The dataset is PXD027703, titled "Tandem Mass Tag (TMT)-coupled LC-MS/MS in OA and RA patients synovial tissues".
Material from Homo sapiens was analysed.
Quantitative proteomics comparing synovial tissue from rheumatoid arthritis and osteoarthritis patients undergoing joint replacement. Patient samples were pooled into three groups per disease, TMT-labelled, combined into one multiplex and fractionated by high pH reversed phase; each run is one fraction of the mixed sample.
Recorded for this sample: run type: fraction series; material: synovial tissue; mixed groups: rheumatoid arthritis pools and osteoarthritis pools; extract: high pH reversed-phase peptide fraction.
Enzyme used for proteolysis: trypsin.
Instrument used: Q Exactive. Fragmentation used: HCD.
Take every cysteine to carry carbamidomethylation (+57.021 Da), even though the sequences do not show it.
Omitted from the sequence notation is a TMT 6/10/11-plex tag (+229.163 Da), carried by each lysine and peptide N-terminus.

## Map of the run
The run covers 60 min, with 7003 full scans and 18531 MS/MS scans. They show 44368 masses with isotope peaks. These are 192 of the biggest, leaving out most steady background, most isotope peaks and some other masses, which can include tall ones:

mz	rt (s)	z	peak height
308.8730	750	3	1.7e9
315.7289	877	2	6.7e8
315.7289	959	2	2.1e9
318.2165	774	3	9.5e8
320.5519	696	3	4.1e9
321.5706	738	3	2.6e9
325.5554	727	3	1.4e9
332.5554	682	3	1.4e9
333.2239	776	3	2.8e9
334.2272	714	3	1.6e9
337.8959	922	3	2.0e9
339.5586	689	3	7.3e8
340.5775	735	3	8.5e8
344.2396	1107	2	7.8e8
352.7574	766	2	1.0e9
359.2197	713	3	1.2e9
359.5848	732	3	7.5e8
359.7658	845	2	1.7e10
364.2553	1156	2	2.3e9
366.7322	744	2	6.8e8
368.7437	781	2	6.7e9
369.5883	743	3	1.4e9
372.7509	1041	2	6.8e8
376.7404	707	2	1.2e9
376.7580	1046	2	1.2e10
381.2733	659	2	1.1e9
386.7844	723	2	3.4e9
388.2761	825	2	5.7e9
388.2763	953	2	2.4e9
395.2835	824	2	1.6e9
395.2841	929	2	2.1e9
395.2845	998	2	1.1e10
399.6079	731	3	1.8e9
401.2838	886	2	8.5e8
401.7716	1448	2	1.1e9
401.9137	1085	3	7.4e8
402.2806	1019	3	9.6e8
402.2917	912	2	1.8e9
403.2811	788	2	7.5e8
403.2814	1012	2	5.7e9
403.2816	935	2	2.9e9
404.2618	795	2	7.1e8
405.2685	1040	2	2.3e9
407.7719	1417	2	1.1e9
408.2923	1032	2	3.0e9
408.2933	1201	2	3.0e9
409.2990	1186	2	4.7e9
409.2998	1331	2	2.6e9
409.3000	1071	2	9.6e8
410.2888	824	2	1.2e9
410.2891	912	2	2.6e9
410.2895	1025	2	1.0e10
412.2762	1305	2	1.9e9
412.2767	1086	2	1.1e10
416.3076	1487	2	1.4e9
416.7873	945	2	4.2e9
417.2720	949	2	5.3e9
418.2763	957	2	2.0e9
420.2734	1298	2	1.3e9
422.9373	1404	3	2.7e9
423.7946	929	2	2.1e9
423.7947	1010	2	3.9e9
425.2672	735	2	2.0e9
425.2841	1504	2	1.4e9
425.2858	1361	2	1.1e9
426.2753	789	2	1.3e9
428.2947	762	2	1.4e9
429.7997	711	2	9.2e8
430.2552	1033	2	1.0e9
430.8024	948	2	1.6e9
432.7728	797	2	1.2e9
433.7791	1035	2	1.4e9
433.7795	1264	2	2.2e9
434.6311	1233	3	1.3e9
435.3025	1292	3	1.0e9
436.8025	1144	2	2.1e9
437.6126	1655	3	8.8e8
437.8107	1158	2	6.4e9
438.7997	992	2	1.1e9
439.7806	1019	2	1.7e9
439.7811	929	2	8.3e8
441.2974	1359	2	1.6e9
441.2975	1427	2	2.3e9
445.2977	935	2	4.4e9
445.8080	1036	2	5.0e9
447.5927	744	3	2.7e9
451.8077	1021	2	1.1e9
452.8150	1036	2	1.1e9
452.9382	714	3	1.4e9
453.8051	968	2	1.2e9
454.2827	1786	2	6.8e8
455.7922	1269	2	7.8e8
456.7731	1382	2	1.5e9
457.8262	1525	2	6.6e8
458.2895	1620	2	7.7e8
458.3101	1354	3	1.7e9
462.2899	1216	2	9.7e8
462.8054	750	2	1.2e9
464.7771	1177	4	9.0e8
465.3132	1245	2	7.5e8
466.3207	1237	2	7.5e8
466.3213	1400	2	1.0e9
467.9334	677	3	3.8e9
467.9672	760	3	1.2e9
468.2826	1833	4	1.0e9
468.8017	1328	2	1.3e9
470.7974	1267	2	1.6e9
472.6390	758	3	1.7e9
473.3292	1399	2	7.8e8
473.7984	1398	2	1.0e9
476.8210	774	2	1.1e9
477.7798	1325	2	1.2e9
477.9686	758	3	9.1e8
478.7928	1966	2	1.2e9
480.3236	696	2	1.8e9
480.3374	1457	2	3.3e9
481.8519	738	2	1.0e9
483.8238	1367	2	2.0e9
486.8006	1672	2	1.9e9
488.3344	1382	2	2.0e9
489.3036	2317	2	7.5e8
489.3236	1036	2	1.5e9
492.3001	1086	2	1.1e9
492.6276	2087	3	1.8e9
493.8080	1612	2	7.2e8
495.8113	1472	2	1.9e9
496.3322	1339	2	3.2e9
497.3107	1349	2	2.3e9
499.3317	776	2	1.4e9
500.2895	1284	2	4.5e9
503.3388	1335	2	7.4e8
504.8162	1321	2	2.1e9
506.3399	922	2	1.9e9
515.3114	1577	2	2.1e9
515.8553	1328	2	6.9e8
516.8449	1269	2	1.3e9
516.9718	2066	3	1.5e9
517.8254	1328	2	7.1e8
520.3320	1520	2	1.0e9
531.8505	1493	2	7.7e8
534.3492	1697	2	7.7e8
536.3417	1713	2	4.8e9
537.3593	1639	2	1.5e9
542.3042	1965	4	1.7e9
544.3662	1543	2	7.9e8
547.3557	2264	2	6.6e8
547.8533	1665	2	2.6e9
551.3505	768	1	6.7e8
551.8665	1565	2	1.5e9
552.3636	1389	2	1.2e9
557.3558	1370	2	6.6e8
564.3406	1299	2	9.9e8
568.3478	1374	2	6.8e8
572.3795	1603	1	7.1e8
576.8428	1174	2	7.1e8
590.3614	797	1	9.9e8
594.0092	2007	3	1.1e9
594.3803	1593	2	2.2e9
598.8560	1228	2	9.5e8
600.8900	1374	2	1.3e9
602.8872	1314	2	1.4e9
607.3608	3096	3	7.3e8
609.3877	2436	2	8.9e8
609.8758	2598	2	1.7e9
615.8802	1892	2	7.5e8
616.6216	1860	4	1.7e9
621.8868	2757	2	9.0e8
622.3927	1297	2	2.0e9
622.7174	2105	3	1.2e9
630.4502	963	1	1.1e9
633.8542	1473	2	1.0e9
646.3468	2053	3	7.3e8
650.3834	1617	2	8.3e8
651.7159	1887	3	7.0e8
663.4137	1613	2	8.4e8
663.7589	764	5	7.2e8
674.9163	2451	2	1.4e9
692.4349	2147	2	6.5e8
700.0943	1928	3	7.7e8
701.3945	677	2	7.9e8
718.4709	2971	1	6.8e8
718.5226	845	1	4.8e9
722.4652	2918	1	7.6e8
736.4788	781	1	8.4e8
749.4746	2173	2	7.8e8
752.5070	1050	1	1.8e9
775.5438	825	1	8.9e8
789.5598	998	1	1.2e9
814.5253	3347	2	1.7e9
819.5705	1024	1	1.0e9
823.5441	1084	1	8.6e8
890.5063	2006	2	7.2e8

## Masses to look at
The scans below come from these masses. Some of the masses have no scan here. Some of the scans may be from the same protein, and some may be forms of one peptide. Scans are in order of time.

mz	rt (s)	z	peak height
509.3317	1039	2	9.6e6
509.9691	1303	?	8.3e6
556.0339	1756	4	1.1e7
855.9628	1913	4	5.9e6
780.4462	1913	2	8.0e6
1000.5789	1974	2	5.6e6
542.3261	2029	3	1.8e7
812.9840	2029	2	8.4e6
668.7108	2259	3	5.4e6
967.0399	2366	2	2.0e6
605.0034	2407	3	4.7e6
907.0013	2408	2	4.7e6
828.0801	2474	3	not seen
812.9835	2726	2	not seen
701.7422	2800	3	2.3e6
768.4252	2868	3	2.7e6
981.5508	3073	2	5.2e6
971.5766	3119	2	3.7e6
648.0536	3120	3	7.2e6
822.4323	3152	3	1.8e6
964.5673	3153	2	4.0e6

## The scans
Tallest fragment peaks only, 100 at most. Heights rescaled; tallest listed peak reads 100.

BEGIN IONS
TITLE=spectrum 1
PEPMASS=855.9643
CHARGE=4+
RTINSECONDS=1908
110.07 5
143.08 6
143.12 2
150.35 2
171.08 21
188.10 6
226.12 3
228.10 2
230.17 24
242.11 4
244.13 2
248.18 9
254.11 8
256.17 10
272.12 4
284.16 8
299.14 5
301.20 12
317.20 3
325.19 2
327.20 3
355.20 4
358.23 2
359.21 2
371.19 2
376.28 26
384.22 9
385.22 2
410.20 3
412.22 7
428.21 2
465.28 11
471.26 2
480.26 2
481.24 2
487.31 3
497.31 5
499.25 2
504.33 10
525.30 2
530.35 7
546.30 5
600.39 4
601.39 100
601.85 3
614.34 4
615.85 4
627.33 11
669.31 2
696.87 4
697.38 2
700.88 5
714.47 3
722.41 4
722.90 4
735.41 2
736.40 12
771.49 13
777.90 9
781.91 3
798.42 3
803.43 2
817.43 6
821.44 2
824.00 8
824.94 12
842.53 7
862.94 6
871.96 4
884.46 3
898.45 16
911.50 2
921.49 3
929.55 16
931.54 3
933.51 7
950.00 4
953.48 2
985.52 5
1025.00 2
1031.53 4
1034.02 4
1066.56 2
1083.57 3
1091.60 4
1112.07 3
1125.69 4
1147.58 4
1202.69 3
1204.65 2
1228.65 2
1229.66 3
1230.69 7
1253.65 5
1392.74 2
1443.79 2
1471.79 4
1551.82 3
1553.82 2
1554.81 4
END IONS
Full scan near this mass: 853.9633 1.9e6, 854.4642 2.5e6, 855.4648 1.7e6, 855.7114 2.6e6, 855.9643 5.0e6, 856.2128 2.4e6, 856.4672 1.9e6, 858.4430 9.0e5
Shortlist: unassigned

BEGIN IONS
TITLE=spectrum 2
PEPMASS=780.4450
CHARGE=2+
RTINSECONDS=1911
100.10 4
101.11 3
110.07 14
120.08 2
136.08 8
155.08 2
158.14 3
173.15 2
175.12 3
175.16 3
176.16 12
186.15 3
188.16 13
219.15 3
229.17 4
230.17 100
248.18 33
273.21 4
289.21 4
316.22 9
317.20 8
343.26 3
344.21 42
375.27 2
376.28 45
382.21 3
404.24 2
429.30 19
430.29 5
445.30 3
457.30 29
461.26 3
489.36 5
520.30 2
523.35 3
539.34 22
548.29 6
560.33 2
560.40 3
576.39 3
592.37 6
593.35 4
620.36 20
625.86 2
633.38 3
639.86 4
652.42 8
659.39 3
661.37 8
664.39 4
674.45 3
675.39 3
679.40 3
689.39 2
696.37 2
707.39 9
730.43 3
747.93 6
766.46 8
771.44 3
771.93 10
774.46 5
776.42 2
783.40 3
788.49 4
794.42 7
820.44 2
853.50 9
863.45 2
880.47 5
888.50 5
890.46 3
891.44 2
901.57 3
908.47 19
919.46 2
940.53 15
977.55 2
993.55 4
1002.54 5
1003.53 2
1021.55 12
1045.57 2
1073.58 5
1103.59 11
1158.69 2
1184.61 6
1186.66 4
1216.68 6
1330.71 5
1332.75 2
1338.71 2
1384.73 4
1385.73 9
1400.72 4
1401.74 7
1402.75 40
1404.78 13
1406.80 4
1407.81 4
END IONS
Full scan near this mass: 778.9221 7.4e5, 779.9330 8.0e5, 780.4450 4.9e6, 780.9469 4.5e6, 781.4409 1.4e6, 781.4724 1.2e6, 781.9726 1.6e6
Shortlist:
1. NLYSSNLYK (99%)
From: Nebulin (NEB, P20929)
Assignments:
136.08 → immonium Y
230.17 → tag ion
316.22 → a1
344.21 → b1
376.28 → y1
429.30 → a2
457.30 → b2
539.34 → y2
592.37 → a3
620.36 → b3
652.42 → y3
707.39 → b4
766.46 → y4
771.44 → p-H2O++
771.93 → p-NH3++
776.42 → b5-H2O
794.42 → b5
853.50 → y5
880.47 → a6
890.46 → b6-H2O
891.44 → b6-NH3
908.47 → b6
940.53 → y6
993.55 → a7
1003.53 → b7-H2O
1021.55 → b7
1103.59 → y7
1184.61 → b8
1216.68 → y8

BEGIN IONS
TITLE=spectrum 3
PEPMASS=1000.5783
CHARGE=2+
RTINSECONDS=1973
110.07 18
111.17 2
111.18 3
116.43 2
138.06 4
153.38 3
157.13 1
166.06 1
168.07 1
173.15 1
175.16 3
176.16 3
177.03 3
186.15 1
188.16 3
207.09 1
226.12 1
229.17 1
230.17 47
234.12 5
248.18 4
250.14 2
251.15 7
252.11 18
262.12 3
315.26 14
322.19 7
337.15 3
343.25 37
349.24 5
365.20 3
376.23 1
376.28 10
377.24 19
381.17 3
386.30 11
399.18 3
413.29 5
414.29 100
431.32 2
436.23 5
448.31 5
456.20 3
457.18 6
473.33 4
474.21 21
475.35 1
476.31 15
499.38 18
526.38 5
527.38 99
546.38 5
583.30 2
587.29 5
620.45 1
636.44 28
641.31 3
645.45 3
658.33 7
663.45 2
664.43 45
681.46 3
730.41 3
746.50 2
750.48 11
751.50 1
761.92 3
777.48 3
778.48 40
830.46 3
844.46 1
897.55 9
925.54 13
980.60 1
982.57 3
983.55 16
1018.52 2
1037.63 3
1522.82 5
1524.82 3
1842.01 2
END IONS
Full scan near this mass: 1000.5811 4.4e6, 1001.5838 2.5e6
Shortlist:
1. FVPQEMGPHTVAVK picked at isotope +2 (90%)
From: Filamin-C (FLNC, Q14315)
Assignments:
110.07 → immonium H
230.17 → tag ion
349.24 → a1
376.28 → y1
377.24 → b1
448.31 → a2
475.35 → y2
476.31 → b2
546.38 → y3
645.45 → y4
746.50 → y5
761.92 → y12++
830.46 → b5
980.60 → y7
1018.52 → b7
1037.63 → y8
1522.82 → y12

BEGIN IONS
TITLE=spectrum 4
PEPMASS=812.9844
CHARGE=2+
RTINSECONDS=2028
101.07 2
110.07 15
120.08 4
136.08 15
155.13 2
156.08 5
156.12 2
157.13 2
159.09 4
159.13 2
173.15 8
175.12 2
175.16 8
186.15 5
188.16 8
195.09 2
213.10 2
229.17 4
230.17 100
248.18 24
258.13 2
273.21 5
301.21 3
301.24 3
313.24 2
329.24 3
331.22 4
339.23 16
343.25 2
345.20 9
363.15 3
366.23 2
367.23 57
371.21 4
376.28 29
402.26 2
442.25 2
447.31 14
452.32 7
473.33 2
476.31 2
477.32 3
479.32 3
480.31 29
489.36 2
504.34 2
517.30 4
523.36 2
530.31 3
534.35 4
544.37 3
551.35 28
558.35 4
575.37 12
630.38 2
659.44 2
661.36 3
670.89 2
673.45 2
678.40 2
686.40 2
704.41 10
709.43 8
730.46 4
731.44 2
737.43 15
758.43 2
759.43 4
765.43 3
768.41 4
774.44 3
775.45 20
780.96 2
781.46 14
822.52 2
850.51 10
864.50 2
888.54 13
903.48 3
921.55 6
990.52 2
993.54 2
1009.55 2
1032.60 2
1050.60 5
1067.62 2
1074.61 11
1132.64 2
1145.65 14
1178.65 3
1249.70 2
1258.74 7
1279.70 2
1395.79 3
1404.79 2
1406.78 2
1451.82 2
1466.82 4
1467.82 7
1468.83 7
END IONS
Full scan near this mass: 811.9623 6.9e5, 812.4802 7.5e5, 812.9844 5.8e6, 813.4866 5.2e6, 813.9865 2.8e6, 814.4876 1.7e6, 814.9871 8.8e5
Shortlist:
1. HIAWLAEQAK (99%)
From: Beta-2-syntrophin (SNTB2, Q13425)
Assignments:
101.07 → immonium Q
110.07 → immonium H
159.09 → immonium W
230.17 → tag ion
258.13 → internal-AW
339.23 → a1
367.23 → b1
371.21 → internal-IAW
376.28 → y1
442.25 → internal-AWLA
447.31 → y2
452.32 → a2
480.31 → b2
523.36 → a3
551.35 → b3
558.35 → y3-NH3
575.37 → y3
686.40 → y4-H2O
704.41 → y4
709.43 → a4
737.43 → b4
758.43 → y5-NH3
775.45 → y5
822.52 → a5
850.51 → b5
888.54 → y6
921.55 → b6
1050.60 → b7
1074.61 → y7
1145.65 → y8
1178.65 → b8
1249.70 → b9
1258.74 → y9
Probably mixed in: TWIEVSGSSAK/2 at m/z 811.96, with b2 517.30, y3 534.35, b3 630.38, y5 678.40, b4 759.43, y6 765.43, y7 864.50, y8 993.54

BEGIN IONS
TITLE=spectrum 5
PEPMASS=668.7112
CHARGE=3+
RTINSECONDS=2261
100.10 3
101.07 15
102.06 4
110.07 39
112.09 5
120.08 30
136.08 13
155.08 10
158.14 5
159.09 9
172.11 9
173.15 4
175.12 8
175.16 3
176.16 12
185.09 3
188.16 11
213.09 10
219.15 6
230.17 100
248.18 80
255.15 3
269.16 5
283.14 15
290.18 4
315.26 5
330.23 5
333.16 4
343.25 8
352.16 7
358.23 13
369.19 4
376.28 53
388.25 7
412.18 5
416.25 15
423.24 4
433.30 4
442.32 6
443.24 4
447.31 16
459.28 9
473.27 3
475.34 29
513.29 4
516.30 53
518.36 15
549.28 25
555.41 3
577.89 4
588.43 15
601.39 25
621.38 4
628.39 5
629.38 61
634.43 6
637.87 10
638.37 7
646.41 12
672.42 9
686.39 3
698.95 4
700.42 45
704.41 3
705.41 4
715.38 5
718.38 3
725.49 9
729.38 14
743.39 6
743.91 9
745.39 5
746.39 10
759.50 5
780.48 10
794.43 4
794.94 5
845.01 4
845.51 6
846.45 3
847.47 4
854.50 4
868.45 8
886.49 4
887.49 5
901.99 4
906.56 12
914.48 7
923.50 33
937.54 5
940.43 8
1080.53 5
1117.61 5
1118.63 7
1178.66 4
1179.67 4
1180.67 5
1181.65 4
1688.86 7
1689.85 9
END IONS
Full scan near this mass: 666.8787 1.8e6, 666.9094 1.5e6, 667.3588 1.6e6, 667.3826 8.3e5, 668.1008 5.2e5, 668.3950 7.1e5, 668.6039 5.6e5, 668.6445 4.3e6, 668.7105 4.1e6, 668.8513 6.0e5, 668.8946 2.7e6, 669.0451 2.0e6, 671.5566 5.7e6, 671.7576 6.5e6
Shortlist:
1. WTPDRPDFLQAAK picked at isotope +1 (99%)
From: Nebulin (NEB, P20929)
Assignments:
101.07 → immonium Q
112.09 → immonium R-NH3
120.08 → immonium F
159.09 → immonium W
230.17 → tag ion
369.19 → internal-PDR
376.28 → y1
388.25 → a1
416.25 → b1
443.24 → b5++
447.31 → y2
518.36 → y3
549.28 → b7++
628.39 → y4-H2O
629.38 → y4-NH3
637.87 → y9++
646.41 → y4
686.39 → y10-H2O++
729.38 → b4
743.39 → b10++
743.91 → y11++
759.50 → y5
794.43 → y12++
794.94 → y12++ 13C
868.45 → b5-NH3
906.56 → y6
1080.53 → b7-NH3
1118.63 → y8

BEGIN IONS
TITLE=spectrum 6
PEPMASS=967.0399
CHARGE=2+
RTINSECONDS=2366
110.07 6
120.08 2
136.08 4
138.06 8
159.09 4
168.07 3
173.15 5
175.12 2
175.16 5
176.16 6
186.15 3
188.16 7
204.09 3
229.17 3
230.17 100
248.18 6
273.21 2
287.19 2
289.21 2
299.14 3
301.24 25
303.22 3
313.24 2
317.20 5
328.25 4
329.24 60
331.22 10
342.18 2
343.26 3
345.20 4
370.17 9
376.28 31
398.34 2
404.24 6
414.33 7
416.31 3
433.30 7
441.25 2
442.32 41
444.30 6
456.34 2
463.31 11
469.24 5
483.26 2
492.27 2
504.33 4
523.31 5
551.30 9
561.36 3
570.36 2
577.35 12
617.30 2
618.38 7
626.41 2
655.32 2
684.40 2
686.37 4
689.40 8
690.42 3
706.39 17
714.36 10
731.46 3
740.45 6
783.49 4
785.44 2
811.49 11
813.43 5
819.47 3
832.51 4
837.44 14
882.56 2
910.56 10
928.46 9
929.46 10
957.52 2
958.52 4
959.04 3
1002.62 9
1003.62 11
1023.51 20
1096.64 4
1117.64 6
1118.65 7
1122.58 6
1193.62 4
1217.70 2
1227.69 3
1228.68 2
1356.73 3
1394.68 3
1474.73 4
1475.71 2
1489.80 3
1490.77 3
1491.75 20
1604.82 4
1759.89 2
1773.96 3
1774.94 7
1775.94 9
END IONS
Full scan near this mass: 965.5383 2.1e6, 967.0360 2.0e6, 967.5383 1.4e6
Shortlist:
1. VLPSNAVWMENSK (99%)
From: Acyl-coenzyme A thioesterase 9, mitochondrial (ACOT9, Q9Y305)
Assignments:
159.09 → immonium W
230.17 → tag ion
299.14 → internal-PSN
301.24 → a1
329.24 → b1
370.17 → internal-PSNA
376.28 → y1
414.33 → a2
442.32 → b2
463.31 → y2
469.24 → internal-PSNAV
577.35 → y3
626.41 → b4
655.32 → internal-PSNAVW
706.39 → y4
740.45 → b5
783.49 → a6
811.49 → b6
837.44 → y5
882.56 → a7
910.56 → b7
958.52 → p-NH3++
1023.51 → y6
1096.64 → b8
1122.58 → y7
1193.62 → y8
1227.69 → b9
1356.73 → b10
1394.68 → y10
1474.73 → y11-NH3
1491.75 → y11
1604.82 → y12

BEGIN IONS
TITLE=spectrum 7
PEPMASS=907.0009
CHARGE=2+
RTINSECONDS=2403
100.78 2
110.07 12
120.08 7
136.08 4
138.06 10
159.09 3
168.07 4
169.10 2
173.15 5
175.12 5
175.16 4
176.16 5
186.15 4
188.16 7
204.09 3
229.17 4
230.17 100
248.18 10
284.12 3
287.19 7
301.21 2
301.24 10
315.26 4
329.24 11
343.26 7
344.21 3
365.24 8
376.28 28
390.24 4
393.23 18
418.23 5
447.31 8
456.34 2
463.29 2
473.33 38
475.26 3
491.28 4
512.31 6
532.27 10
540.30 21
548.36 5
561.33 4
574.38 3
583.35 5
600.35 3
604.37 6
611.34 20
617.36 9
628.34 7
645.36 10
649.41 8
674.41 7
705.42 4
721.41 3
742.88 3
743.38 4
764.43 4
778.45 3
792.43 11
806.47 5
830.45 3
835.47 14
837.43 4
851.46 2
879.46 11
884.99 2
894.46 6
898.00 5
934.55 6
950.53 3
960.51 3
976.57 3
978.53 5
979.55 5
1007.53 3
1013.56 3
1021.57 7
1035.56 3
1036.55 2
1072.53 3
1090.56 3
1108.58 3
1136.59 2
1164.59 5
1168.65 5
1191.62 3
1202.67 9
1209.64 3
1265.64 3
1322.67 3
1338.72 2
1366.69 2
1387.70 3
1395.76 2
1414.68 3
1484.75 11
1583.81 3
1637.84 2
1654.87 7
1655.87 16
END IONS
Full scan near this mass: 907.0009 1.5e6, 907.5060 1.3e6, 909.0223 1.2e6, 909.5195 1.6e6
Shortlist:
1. GMGGLFSVGETTAK (99%)
From: Mitochondrial inner membrane m-AAA protease component AFG3L2 (AFG3L2, Q9Y4W6)
Assignments:
120.08 → immonium F
230.17 → tag ion
287.19 → b1
376.28 → y1
390.24 → a2
418.23 → b2
447.31 → y2
475.26 → b3
532.27 → b4
548.36 → y3
617.36 → a5
645.36 → b5
649.41 → y4
764.43 → a6
778.45 → y5
792.43 → b6
835.47 → y6
851.46 → a7
879.46 → b7
898.00 → p-H2O++
934.55 → y7
960.51 → b8-H2O
978.53 → b8
1021.57 → y8
1035.56 → b9
1136.59 → a10
1164.59 → b10
1168.65 → y9
1265.64 → b11
1366.69 → b12
1395.76 → y12

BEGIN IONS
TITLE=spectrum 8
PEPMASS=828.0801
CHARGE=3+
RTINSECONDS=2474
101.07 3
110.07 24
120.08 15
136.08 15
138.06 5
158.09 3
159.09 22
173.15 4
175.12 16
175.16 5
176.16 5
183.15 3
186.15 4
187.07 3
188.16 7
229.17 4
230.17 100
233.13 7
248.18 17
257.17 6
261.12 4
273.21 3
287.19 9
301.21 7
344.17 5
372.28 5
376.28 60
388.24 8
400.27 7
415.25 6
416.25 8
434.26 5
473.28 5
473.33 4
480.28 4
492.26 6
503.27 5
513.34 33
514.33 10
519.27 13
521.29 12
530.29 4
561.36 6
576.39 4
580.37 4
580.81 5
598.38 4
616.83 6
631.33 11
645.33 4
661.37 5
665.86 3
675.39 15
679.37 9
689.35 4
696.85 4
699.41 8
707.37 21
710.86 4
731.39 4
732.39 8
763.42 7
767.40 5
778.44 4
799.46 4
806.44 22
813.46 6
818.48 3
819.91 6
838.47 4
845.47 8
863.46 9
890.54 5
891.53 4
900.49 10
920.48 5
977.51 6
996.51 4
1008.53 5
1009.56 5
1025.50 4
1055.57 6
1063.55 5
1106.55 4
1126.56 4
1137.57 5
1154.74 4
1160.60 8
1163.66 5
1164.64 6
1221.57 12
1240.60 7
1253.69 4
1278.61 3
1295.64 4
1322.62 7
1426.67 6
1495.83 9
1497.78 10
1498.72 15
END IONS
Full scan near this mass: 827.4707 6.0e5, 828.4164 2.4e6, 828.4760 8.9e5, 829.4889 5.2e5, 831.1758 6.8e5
Shortlist:
1. GFSWVGGGEDTPYSNWHK (99%)
From: Complement component C1q receptor (CD93, Q9NPY3)
Assignments:
110.07 → immonium H
120.08 → immonium F
136.08 → immonium Y
159.09 → immonium W
187.07 → internal-GE
230.17 → tag ion
233.13 → internal-PY-CO
257.17 → y2++
261.12 → internal-PY
287.19 → b1
376.28 → y1
416.25 → b2-H2O
434.26 → b2
513.34 → y2
521.29 → b3
580.81 → y7++
631.33 → y8++
699.41 → y3
707.37 → b4
778.44 → a5
806.44 → b5
813.46 → y4
863.46 → b6
900.49 → y5
920.48 → b7
977.51 → b8
1063.55 → y6
1106.55 → b9
1160.60 → y7
1221.57 → b10
1322.62 → b11
Probably mixed in: WNTTLYEGTWR/2 at m/z 828.42, with y1 175.12, y4 519.27, b2 530.29, b4 732.39, b5 845.47, b6 1008.53, y8 1025.50, y9 1126.56, y10 1240.60, b9 1295.64

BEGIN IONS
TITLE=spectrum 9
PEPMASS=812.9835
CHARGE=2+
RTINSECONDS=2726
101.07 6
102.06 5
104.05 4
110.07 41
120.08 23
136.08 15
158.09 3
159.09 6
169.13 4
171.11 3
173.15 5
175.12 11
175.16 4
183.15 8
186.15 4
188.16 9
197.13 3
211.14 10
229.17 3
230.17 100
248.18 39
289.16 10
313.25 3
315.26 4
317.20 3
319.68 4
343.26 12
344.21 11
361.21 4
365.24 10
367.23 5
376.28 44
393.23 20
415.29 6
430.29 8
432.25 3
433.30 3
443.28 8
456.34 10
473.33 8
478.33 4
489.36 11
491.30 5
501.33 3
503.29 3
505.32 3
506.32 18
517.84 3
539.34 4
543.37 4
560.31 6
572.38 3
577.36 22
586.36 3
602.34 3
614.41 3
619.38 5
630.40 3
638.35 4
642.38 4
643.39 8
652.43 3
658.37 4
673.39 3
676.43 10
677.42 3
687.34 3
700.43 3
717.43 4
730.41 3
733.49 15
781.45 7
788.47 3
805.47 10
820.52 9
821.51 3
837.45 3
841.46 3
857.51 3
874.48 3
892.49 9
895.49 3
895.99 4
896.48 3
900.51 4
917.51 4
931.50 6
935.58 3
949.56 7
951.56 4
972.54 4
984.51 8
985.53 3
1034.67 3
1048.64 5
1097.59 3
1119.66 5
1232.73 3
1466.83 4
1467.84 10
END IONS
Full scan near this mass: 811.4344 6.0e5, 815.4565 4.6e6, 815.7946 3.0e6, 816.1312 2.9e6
Shortlist:
1. YLAVESPFLK (90%)
From: Carnitine O-palmitoyltransferase 1, liver isoform (CPT1A, P50416)
Assignments:
102.06 → immonium E
120.08 → immonium F
136.08 → immonium Y
230.17 → tag ion
365.24 → a1
376.28 → y1
393.23 → b1
489.36 → y2
506.32 → b2
577.36 → b3
676.43 → b4
805.47 → b5
820.52 → y5
892.49 → b6
949.56 → y6
1048.64 → y7
1119.66 → y8

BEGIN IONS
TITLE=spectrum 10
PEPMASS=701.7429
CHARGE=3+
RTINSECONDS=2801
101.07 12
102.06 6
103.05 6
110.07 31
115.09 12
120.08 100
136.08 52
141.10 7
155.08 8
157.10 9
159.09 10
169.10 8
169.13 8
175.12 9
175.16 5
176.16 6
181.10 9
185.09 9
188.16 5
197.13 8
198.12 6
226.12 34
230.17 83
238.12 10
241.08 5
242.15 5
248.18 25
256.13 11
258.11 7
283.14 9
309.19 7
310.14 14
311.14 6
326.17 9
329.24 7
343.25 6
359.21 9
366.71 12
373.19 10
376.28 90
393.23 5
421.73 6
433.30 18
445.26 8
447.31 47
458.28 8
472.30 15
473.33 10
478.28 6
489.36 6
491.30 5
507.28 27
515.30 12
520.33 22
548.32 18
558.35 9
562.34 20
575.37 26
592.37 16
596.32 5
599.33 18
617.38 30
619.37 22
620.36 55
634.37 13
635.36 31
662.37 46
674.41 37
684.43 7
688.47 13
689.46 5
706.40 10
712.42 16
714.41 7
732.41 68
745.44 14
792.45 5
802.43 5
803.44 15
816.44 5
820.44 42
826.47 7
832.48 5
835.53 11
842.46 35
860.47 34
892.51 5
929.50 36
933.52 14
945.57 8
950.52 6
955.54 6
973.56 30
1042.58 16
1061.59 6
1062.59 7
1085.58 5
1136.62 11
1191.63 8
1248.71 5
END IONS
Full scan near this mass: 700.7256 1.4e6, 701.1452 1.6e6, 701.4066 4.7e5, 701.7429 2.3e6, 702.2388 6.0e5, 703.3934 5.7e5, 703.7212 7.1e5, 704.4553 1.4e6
Shortlist:
1. YNLPPDLPQFIQAK picked at isotope +1 (99%)
From: Nebulin (NEB, P20929)
Assignments:
101.07 → immonium Q
120.08 → immonium F
136.08 → immonium Y
230.17 → tag ion
310.14 → internal-PPD
326.17 → internal-PDL
373.19 → internal-PQF
376.28 → y1
393.23 → b1
447.31 → y2
507.28 → b2
558.35 → y3-NH3
575.37 → y3
592.37 → a3
620.36 → b3
835.53 → y5
929.50 → b6
1042.58 → b7

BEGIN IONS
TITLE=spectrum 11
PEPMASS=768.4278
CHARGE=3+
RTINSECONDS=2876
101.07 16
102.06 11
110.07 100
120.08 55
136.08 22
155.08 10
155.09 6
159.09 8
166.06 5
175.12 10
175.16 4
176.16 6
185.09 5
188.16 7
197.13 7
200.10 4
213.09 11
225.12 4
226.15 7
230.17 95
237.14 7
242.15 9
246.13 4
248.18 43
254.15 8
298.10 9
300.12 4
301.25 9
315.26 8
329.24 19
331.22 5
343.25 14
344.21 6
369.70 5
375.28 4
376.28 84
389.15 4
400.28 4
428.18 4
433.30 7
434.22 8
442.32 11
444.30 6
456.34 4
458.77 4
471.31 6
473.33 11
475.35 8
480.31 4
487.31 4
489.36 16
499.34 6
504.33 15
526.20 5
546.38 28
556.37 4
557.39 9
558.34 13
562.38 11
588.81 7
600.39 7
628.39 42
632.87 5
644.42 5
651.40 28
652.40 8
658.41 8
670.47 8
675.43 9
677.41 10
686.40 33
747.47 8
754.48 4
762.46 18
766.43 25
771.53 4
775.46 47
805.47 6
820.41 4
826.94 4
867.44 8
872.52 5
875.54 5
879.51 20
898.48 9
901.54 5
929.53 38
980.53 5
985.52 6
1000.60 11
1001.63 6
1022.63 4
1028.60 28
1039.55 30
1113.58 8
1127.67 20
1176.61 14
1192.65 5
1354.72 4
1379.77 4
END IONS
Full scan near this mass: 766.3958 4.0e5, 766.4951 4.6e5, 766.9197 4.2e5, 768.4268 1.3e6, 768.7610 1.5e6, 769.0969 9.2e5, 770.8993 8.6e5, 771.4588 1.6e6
Shortlist:
1. VIGEFPGVVHCLDFQK (99%)
From: Nebulin (NEB, P20929)
Assignments:
101.07 → immonium Q
102.06 → immonium E
110.07 → immonium H
120.08 → immonium F
155.08 → internal-PG
230.17 → tag ion
237.14 → internal-VH
254.15 → internal-PGV
298.10 → internal-HC
301.25 → a1
329.24 → b1
376.28 → y1
389.15 → internal-CLD
442.32 → b2
487.31 → y2-NH3
499.34 → b3
504.33 → y2
588.81 → y7++
600.39 → a4
628.39 → b4
651.40 → y3
766.43 → y4
775.46 → b5
826.94 → b13++
879.51 → y5
929.53 → b7
1000.60 → a8
1028.60 → b8
1039.55 → y6
1127.67 → b9
1176.61 → y7

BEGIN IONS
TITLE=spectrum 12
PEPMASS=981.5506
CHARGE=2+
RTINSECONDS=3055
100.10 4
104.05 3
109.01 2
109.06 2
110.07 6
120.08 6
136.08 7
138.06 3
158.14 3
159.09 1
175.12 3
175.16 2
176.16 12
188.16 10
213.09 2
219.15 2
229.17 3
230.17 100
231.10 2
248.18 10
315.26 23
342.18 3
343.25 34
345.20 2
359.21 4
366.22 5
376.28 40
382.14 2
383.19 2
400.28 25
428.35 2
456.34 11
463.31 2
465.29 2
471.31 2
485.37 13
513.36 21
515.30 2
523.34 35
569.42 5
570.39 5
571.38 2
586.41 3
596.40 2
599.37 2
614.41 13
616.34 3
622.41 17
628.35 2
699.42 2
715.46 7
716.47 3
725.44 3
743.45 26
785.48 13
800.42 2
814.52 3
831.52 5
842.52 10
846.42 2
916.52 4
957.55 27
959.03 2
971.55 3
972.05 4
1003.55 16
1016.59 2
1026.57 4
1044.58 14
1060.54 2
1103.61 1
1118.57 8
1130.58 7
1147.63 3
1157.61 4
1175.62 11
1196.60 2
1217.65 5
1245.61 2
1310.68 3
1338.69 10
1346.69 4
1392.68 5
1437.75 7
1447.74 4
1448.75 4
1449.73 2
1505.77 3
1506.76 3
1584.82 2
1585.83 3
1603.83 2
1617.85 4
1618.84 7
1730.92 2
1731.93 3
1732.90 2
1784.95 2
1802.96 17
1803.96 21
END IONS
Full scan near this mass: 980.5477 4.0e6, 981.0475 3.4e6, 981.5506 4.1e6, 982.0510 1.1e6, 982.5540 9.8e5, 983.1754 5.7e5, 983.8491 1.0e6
Shortlist:
1. LGLTEVDSMYVFK picked at isotope +2 (99%)
From: Calsequestrin-1 (CASQ1, P31415)
Assignments:
104.05 → immonium M
120.08 → immonium F
136.08 → immonium Y
213.09 → internal-TE-H2O
230.17 → tag ion
231.10 → internal-TE
315.26 → a1
343.25 → b1
376.28 → y1
400.28 → b2
485.37 → a3
513.36 → b3
523.34 → y2
586.41 → a4
596.40 → b4-H2O
614.41 → b4
622.41 → y3
715.46 → a5
725.44 → b5-H2O
743.45 → b5
785.48 → y4
800.42 → y12-H2O++
814.52 → a6
842.52 → b6
916.52 → y5
957.55 → b7
971.55 → p-H2O++
972.05 → p-H2O++ 13C
1003.55 → y6
1026.57 → b8-H2O
1044.58 → b8
1118.57 → y7
1147.63 → a9
1157.61 → b9-H2O
1175.62 → b9
1217.65 → y8
1310.68 → a10
1338.69 → b10
1346.69 → y9
1437.75 → b11
1447.74 → y10
1448.75 → y10 13C
1584.82 → b12
1585.83 → b12 13C
1617.85 → y12
1618.84 → y12 13C

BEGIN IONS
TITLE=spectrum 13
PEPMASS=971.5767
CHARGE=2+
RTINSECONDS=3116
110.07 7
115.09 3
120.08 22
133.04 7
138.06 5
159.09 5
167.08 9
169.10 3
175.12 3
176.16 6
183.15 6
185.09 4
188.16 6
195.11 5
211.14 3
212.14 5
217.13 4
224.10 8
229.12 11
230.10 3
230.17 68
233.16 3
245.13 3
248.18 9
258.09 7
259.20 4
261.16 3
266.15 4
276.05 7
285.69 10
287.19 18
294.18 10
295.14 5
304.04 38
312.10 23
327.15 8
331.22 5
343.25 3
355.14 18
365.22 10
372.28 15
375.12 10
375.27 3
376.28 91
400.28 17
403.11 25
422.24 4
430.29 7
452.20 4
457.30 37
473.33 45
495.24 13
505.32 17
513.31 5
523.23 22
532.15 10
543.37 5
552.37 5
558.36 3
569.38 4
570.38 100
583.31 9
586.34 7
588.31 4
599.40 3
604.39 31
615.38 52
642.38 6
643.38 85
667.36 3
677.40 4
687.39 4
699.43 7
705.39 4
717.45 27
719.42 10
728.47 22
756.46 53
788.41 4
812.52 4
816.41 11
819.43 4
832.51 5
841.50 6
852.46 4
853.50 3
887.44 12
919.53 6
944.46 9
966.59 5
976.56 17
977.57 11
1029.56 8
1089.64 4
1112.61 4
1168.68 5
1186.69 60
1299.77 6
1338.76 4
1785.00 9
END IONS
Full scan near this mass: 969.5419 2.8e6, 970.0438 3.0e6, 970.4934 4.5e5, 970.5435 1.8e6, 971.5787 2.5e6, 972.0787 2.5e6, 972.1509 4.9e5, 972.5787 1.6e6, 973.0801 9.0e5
Shortlist:
1. GIGWIPIGSLDVEK (99%)
From: Nebulin (NEB, P20929)
Assignments:
159.09 → immonium W
230.17 → tag ion
259.20 → a1
287.19 → b1
372.28 → a2
376.28 → y1
400.28 → b2
457.30 → b3
505.32 → y2
583.31 → internal-PIGSLD
604.39 → y3
615.38 → a4
643.38 → b4
728.47 → a5
756.46 → b5
919.53 → y6
966.59 → b7
976.56 → y7
1089.64 → y8
1168.68 → y9-H2O
1186.69 → y9
1299.77 → y10
1338.76 → b11

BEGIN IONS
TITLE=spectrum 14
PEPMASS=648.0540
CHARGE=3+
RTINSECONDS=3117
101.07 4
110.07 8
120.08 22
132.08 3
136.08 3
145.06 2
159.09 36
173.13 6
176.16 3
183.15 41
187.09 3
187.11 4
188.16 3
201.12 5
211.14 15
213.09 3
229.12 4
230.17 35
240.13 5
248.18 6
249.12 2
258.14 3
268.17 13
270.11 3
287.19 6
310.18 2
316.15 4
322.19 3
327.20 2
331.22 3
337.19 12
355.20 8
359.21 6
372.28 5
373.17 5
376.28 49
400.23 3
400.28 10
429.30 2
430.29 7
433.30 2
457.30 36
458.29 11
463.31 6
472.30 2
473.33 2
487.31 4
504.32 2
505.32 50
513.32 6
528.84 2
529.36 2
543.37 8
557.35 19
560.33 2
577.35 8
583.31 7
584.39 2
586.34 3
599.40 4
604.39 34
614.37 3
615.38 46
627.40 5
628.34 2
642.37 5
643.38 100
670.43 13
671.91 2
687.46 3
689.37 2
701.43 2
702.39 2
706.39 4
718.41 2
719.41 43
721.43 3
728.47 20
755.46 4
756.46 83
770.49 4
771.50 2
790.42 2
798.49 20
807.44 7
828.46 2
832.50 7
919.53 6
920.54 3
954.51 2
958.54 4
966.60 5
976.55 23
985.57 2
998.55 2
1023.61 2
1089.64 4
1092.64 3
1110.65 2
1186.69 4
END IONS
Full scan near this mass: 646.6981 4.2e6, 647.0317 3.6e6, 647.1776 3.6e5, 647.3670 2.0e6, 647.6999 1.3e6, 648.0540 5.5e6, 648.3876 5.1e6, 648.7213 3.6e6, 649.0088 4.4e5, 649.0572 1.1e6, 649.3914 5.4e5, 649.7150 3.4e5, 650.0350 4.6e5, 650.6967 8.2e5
Same neutral mass as scan 13, at another charge and at about the same time. Shared peaks include scan 13's b7, y1, y2, y3, y6, y7, y8 and y9.
Shortlist:
1. GIGWIPIGSLDVEK (99%)
From: Nebulin (NEB, P20929)
Assignments:
145.06 → internal-GS
159.09 → immonium W
173.13 → internal-SL-CO
183.15 → internal-IP-CO
201.12 → internal-SL
211.14 → internal-IP
229.12 → internal-LD
230.17 → tag ion
240.13 → internal-IGS-H2O
258.14 → internal-IGS
268.17 → internal-PIG
287.19 → b1
316.15 → internal-SLD
355.20 → internal-PIGS
372.28 → a2
373.17 → internal-GSLD
376.28 → y1
400.28 → b2
429.30 → a3
457.30 → b3
487.31 → y2-H2O
505.32 → y2
583.31 → internal-PIGSLD
604.39 → y3
615.38 → a4
642.37 → p-NH3+++
643.38 → b4
702.39 → y4-NH3
719.41 → y4
728.47 → a5
756.46 → b5
832.50 → y5
919.53 → y6
958.54 → y7-H2O
966.60 → b7
976.55 → y7
1023.61 → b8
1089.64 → y8
1092.64 → b9-H2O
1110.65 → b9
1186.69 → y9

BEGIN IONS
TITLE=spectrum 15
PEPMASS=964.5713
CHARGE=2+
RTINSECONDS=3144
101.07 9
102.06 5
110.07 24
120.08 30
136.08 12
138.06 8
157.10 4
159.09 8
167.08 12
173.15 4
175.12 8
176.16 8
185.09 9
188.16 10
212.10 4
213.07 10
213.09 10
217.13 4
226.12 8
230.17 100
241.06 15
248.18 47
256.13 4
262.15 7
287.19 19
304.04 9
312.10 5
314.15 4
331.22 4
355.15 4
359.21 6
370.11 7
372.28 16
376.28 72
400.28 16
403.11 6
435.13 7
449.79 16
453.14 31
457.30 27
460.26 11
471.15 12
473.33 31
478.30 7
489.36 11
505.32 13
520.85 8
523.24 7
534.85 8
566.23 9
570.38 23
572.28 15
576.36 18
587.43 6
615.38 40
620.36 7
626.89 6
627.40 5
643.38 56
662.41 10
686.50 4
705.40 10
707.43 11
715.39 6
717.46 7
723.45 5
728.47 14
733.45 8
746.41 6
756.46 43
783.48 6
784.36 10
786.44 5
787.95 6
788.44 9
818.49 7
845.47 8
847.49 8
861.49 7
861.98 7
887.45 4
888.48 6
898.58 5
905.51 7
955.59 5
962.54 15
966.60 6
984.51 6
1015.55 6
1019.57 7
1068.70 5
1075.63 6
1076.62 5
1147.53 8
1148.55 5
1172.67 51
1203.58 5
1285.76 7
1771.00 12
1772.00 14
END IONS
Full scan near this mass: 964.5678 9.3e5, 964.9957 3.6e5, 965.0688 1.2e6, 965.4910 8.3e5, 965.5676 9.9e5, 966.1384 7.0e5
Shortlist:
1. GIGWLPLGSLEAEK (99%)
From: Nebulin (NEB, P20929)
Assignments:
102.06 → immonium E
159.09 → immonium W
230.17 → tag ion
287.19 → b1
372.28 → a2
376.28 → y1
400.28 → b2
457.30 → b3
505.32 → y2
576.36 → y3
615.38 → a4
643.38 → b4
705.40 → y4
728.47 → a5
756.46 → b5
818.49 → y5
905.51 → y6
962.54 → y7
966.60 → b7
1075.63 → y8
1172.67 → y9
1285.76 → y10

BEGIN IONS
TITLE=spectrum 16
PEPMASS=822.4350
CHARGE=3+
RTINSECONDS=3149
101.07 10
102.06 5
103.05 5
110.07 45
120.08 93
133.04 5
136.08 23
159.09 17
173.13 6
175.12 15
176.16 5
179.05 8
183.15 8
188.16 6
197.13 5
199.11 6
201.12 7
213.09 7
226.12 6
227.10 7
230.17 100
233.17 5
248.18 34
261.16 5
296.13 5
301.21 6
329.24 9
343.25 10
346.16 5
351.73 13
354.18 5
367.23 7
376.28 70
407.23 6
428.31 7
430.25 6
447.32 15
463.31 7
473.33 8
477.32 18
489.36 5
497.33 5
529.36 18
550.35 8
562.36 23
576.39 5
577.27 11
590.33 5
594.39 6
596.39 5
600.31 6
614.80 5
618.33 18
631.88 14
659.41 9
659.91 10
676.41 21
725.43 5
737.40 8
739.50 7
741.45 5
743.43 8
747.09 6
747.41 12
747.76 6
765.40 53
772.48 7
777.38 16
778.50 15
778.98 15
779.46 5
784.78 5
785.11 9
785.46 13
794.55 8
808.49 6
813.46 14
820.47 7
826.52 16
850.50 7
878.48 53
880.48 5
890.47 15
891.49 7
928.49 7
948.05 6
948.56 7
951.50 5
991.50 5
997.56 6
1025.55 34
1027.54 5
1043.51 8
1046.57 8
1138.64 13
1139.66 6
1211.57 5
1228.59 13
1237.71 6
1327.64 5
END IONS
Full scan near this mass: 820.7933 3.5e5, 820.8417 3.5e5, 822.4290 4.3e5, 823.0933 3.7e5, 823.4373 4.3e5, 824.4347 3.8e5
Shortlist:
1. AESTFLFLVGQDDHNWK (99%)
From: Acyl-coenzyme A thioesterase 1 (ACOT1, Q86TX2) (or a close relative)
Assignments:
101.07 → immonium Q
102.06 → immonium E
110.07 → immonium H
120.08 → immonium F
159.09 → immonium W
230.17 → tag ion
233.17 → internal-FL-CO
261.16 → internal-FL
301.21 → b1
376.28 → y1
407.23 → y4++
430.25 → b2
562.36 → y2
600.31 → b4-H2O
614.80 → y8++
618.33 → b4
676.41 → y3
737.40 → a5
765.40 → b5
813.46 → y4
878.48 → b6
928.49 → y5
997.56 → a7
1025.55 → b7
1043.51 → y6
1138.64 → b8
1211.57 → y8-NH3
1228.59 → y8
1237.71 → b9
1327.64 → y9

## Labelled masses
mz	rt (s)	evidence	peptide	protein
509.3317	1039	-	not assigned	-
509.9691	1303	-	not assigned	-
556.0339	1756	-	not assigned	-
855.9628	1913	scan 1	not assigned	-
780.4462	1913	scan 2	NLYSSNLYK	NEB
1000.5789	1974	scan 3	FVPQEMGPHTVAVK picked at isotope +2	FLNC
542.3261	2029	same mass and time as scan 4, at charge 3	HIAWLAEQAK	SNTB2
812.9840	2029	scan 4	HIAWLAEQAK	SNTB2
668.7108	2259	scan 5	WTPDRPDFLQAAK picked at isotope +1	NEB
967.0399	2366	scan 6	VLPSNAVWMENSK	ACOT9
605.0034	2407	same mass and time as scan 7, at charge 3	GMGGLFSVGETTAK	AFG3L2
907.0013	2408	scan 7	GMGGLFSVGETTAK	AFG3L2
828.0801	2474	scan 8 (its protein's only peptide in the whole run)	GFSWVGGGEDTPYSNWHK	CD93 (rests on one peptide)
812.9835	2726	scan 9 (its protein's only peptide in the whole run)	YLAVESPFLK	CPT1A (rests on one peptide)
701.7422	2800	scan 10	YNLPPDLPQFIQAK picked at isotope +1	NEB
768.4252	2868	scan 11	VIGEFPGVVHCLDFQK	NEB
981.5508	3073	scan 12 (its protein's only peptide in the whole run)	LGLTEVDSMYVFK picked at isotope +2	CASQ1 (rests on one peptide)
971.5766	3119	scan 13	GIGWIPIGSLDVEK	NEB
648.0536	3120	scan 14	GIGWIPIGSLDVEK	NEB
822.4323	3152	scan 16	AESTFLFLVGQDDHNWK	ACOT1 (or a close relative)
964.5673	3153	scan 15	GIGWLPLGSLEAEK	NEB

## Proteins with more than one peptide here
- Scans 2, 5, 10, 11, 13, 14 and 15: 6 peptides of Nebulin (NEB, P20929). These scans cover residues 1028-1041, 1202-1215, 1934-1947, 6212-6227, 6398-6406 and 7261-7273 of its 8525 residues.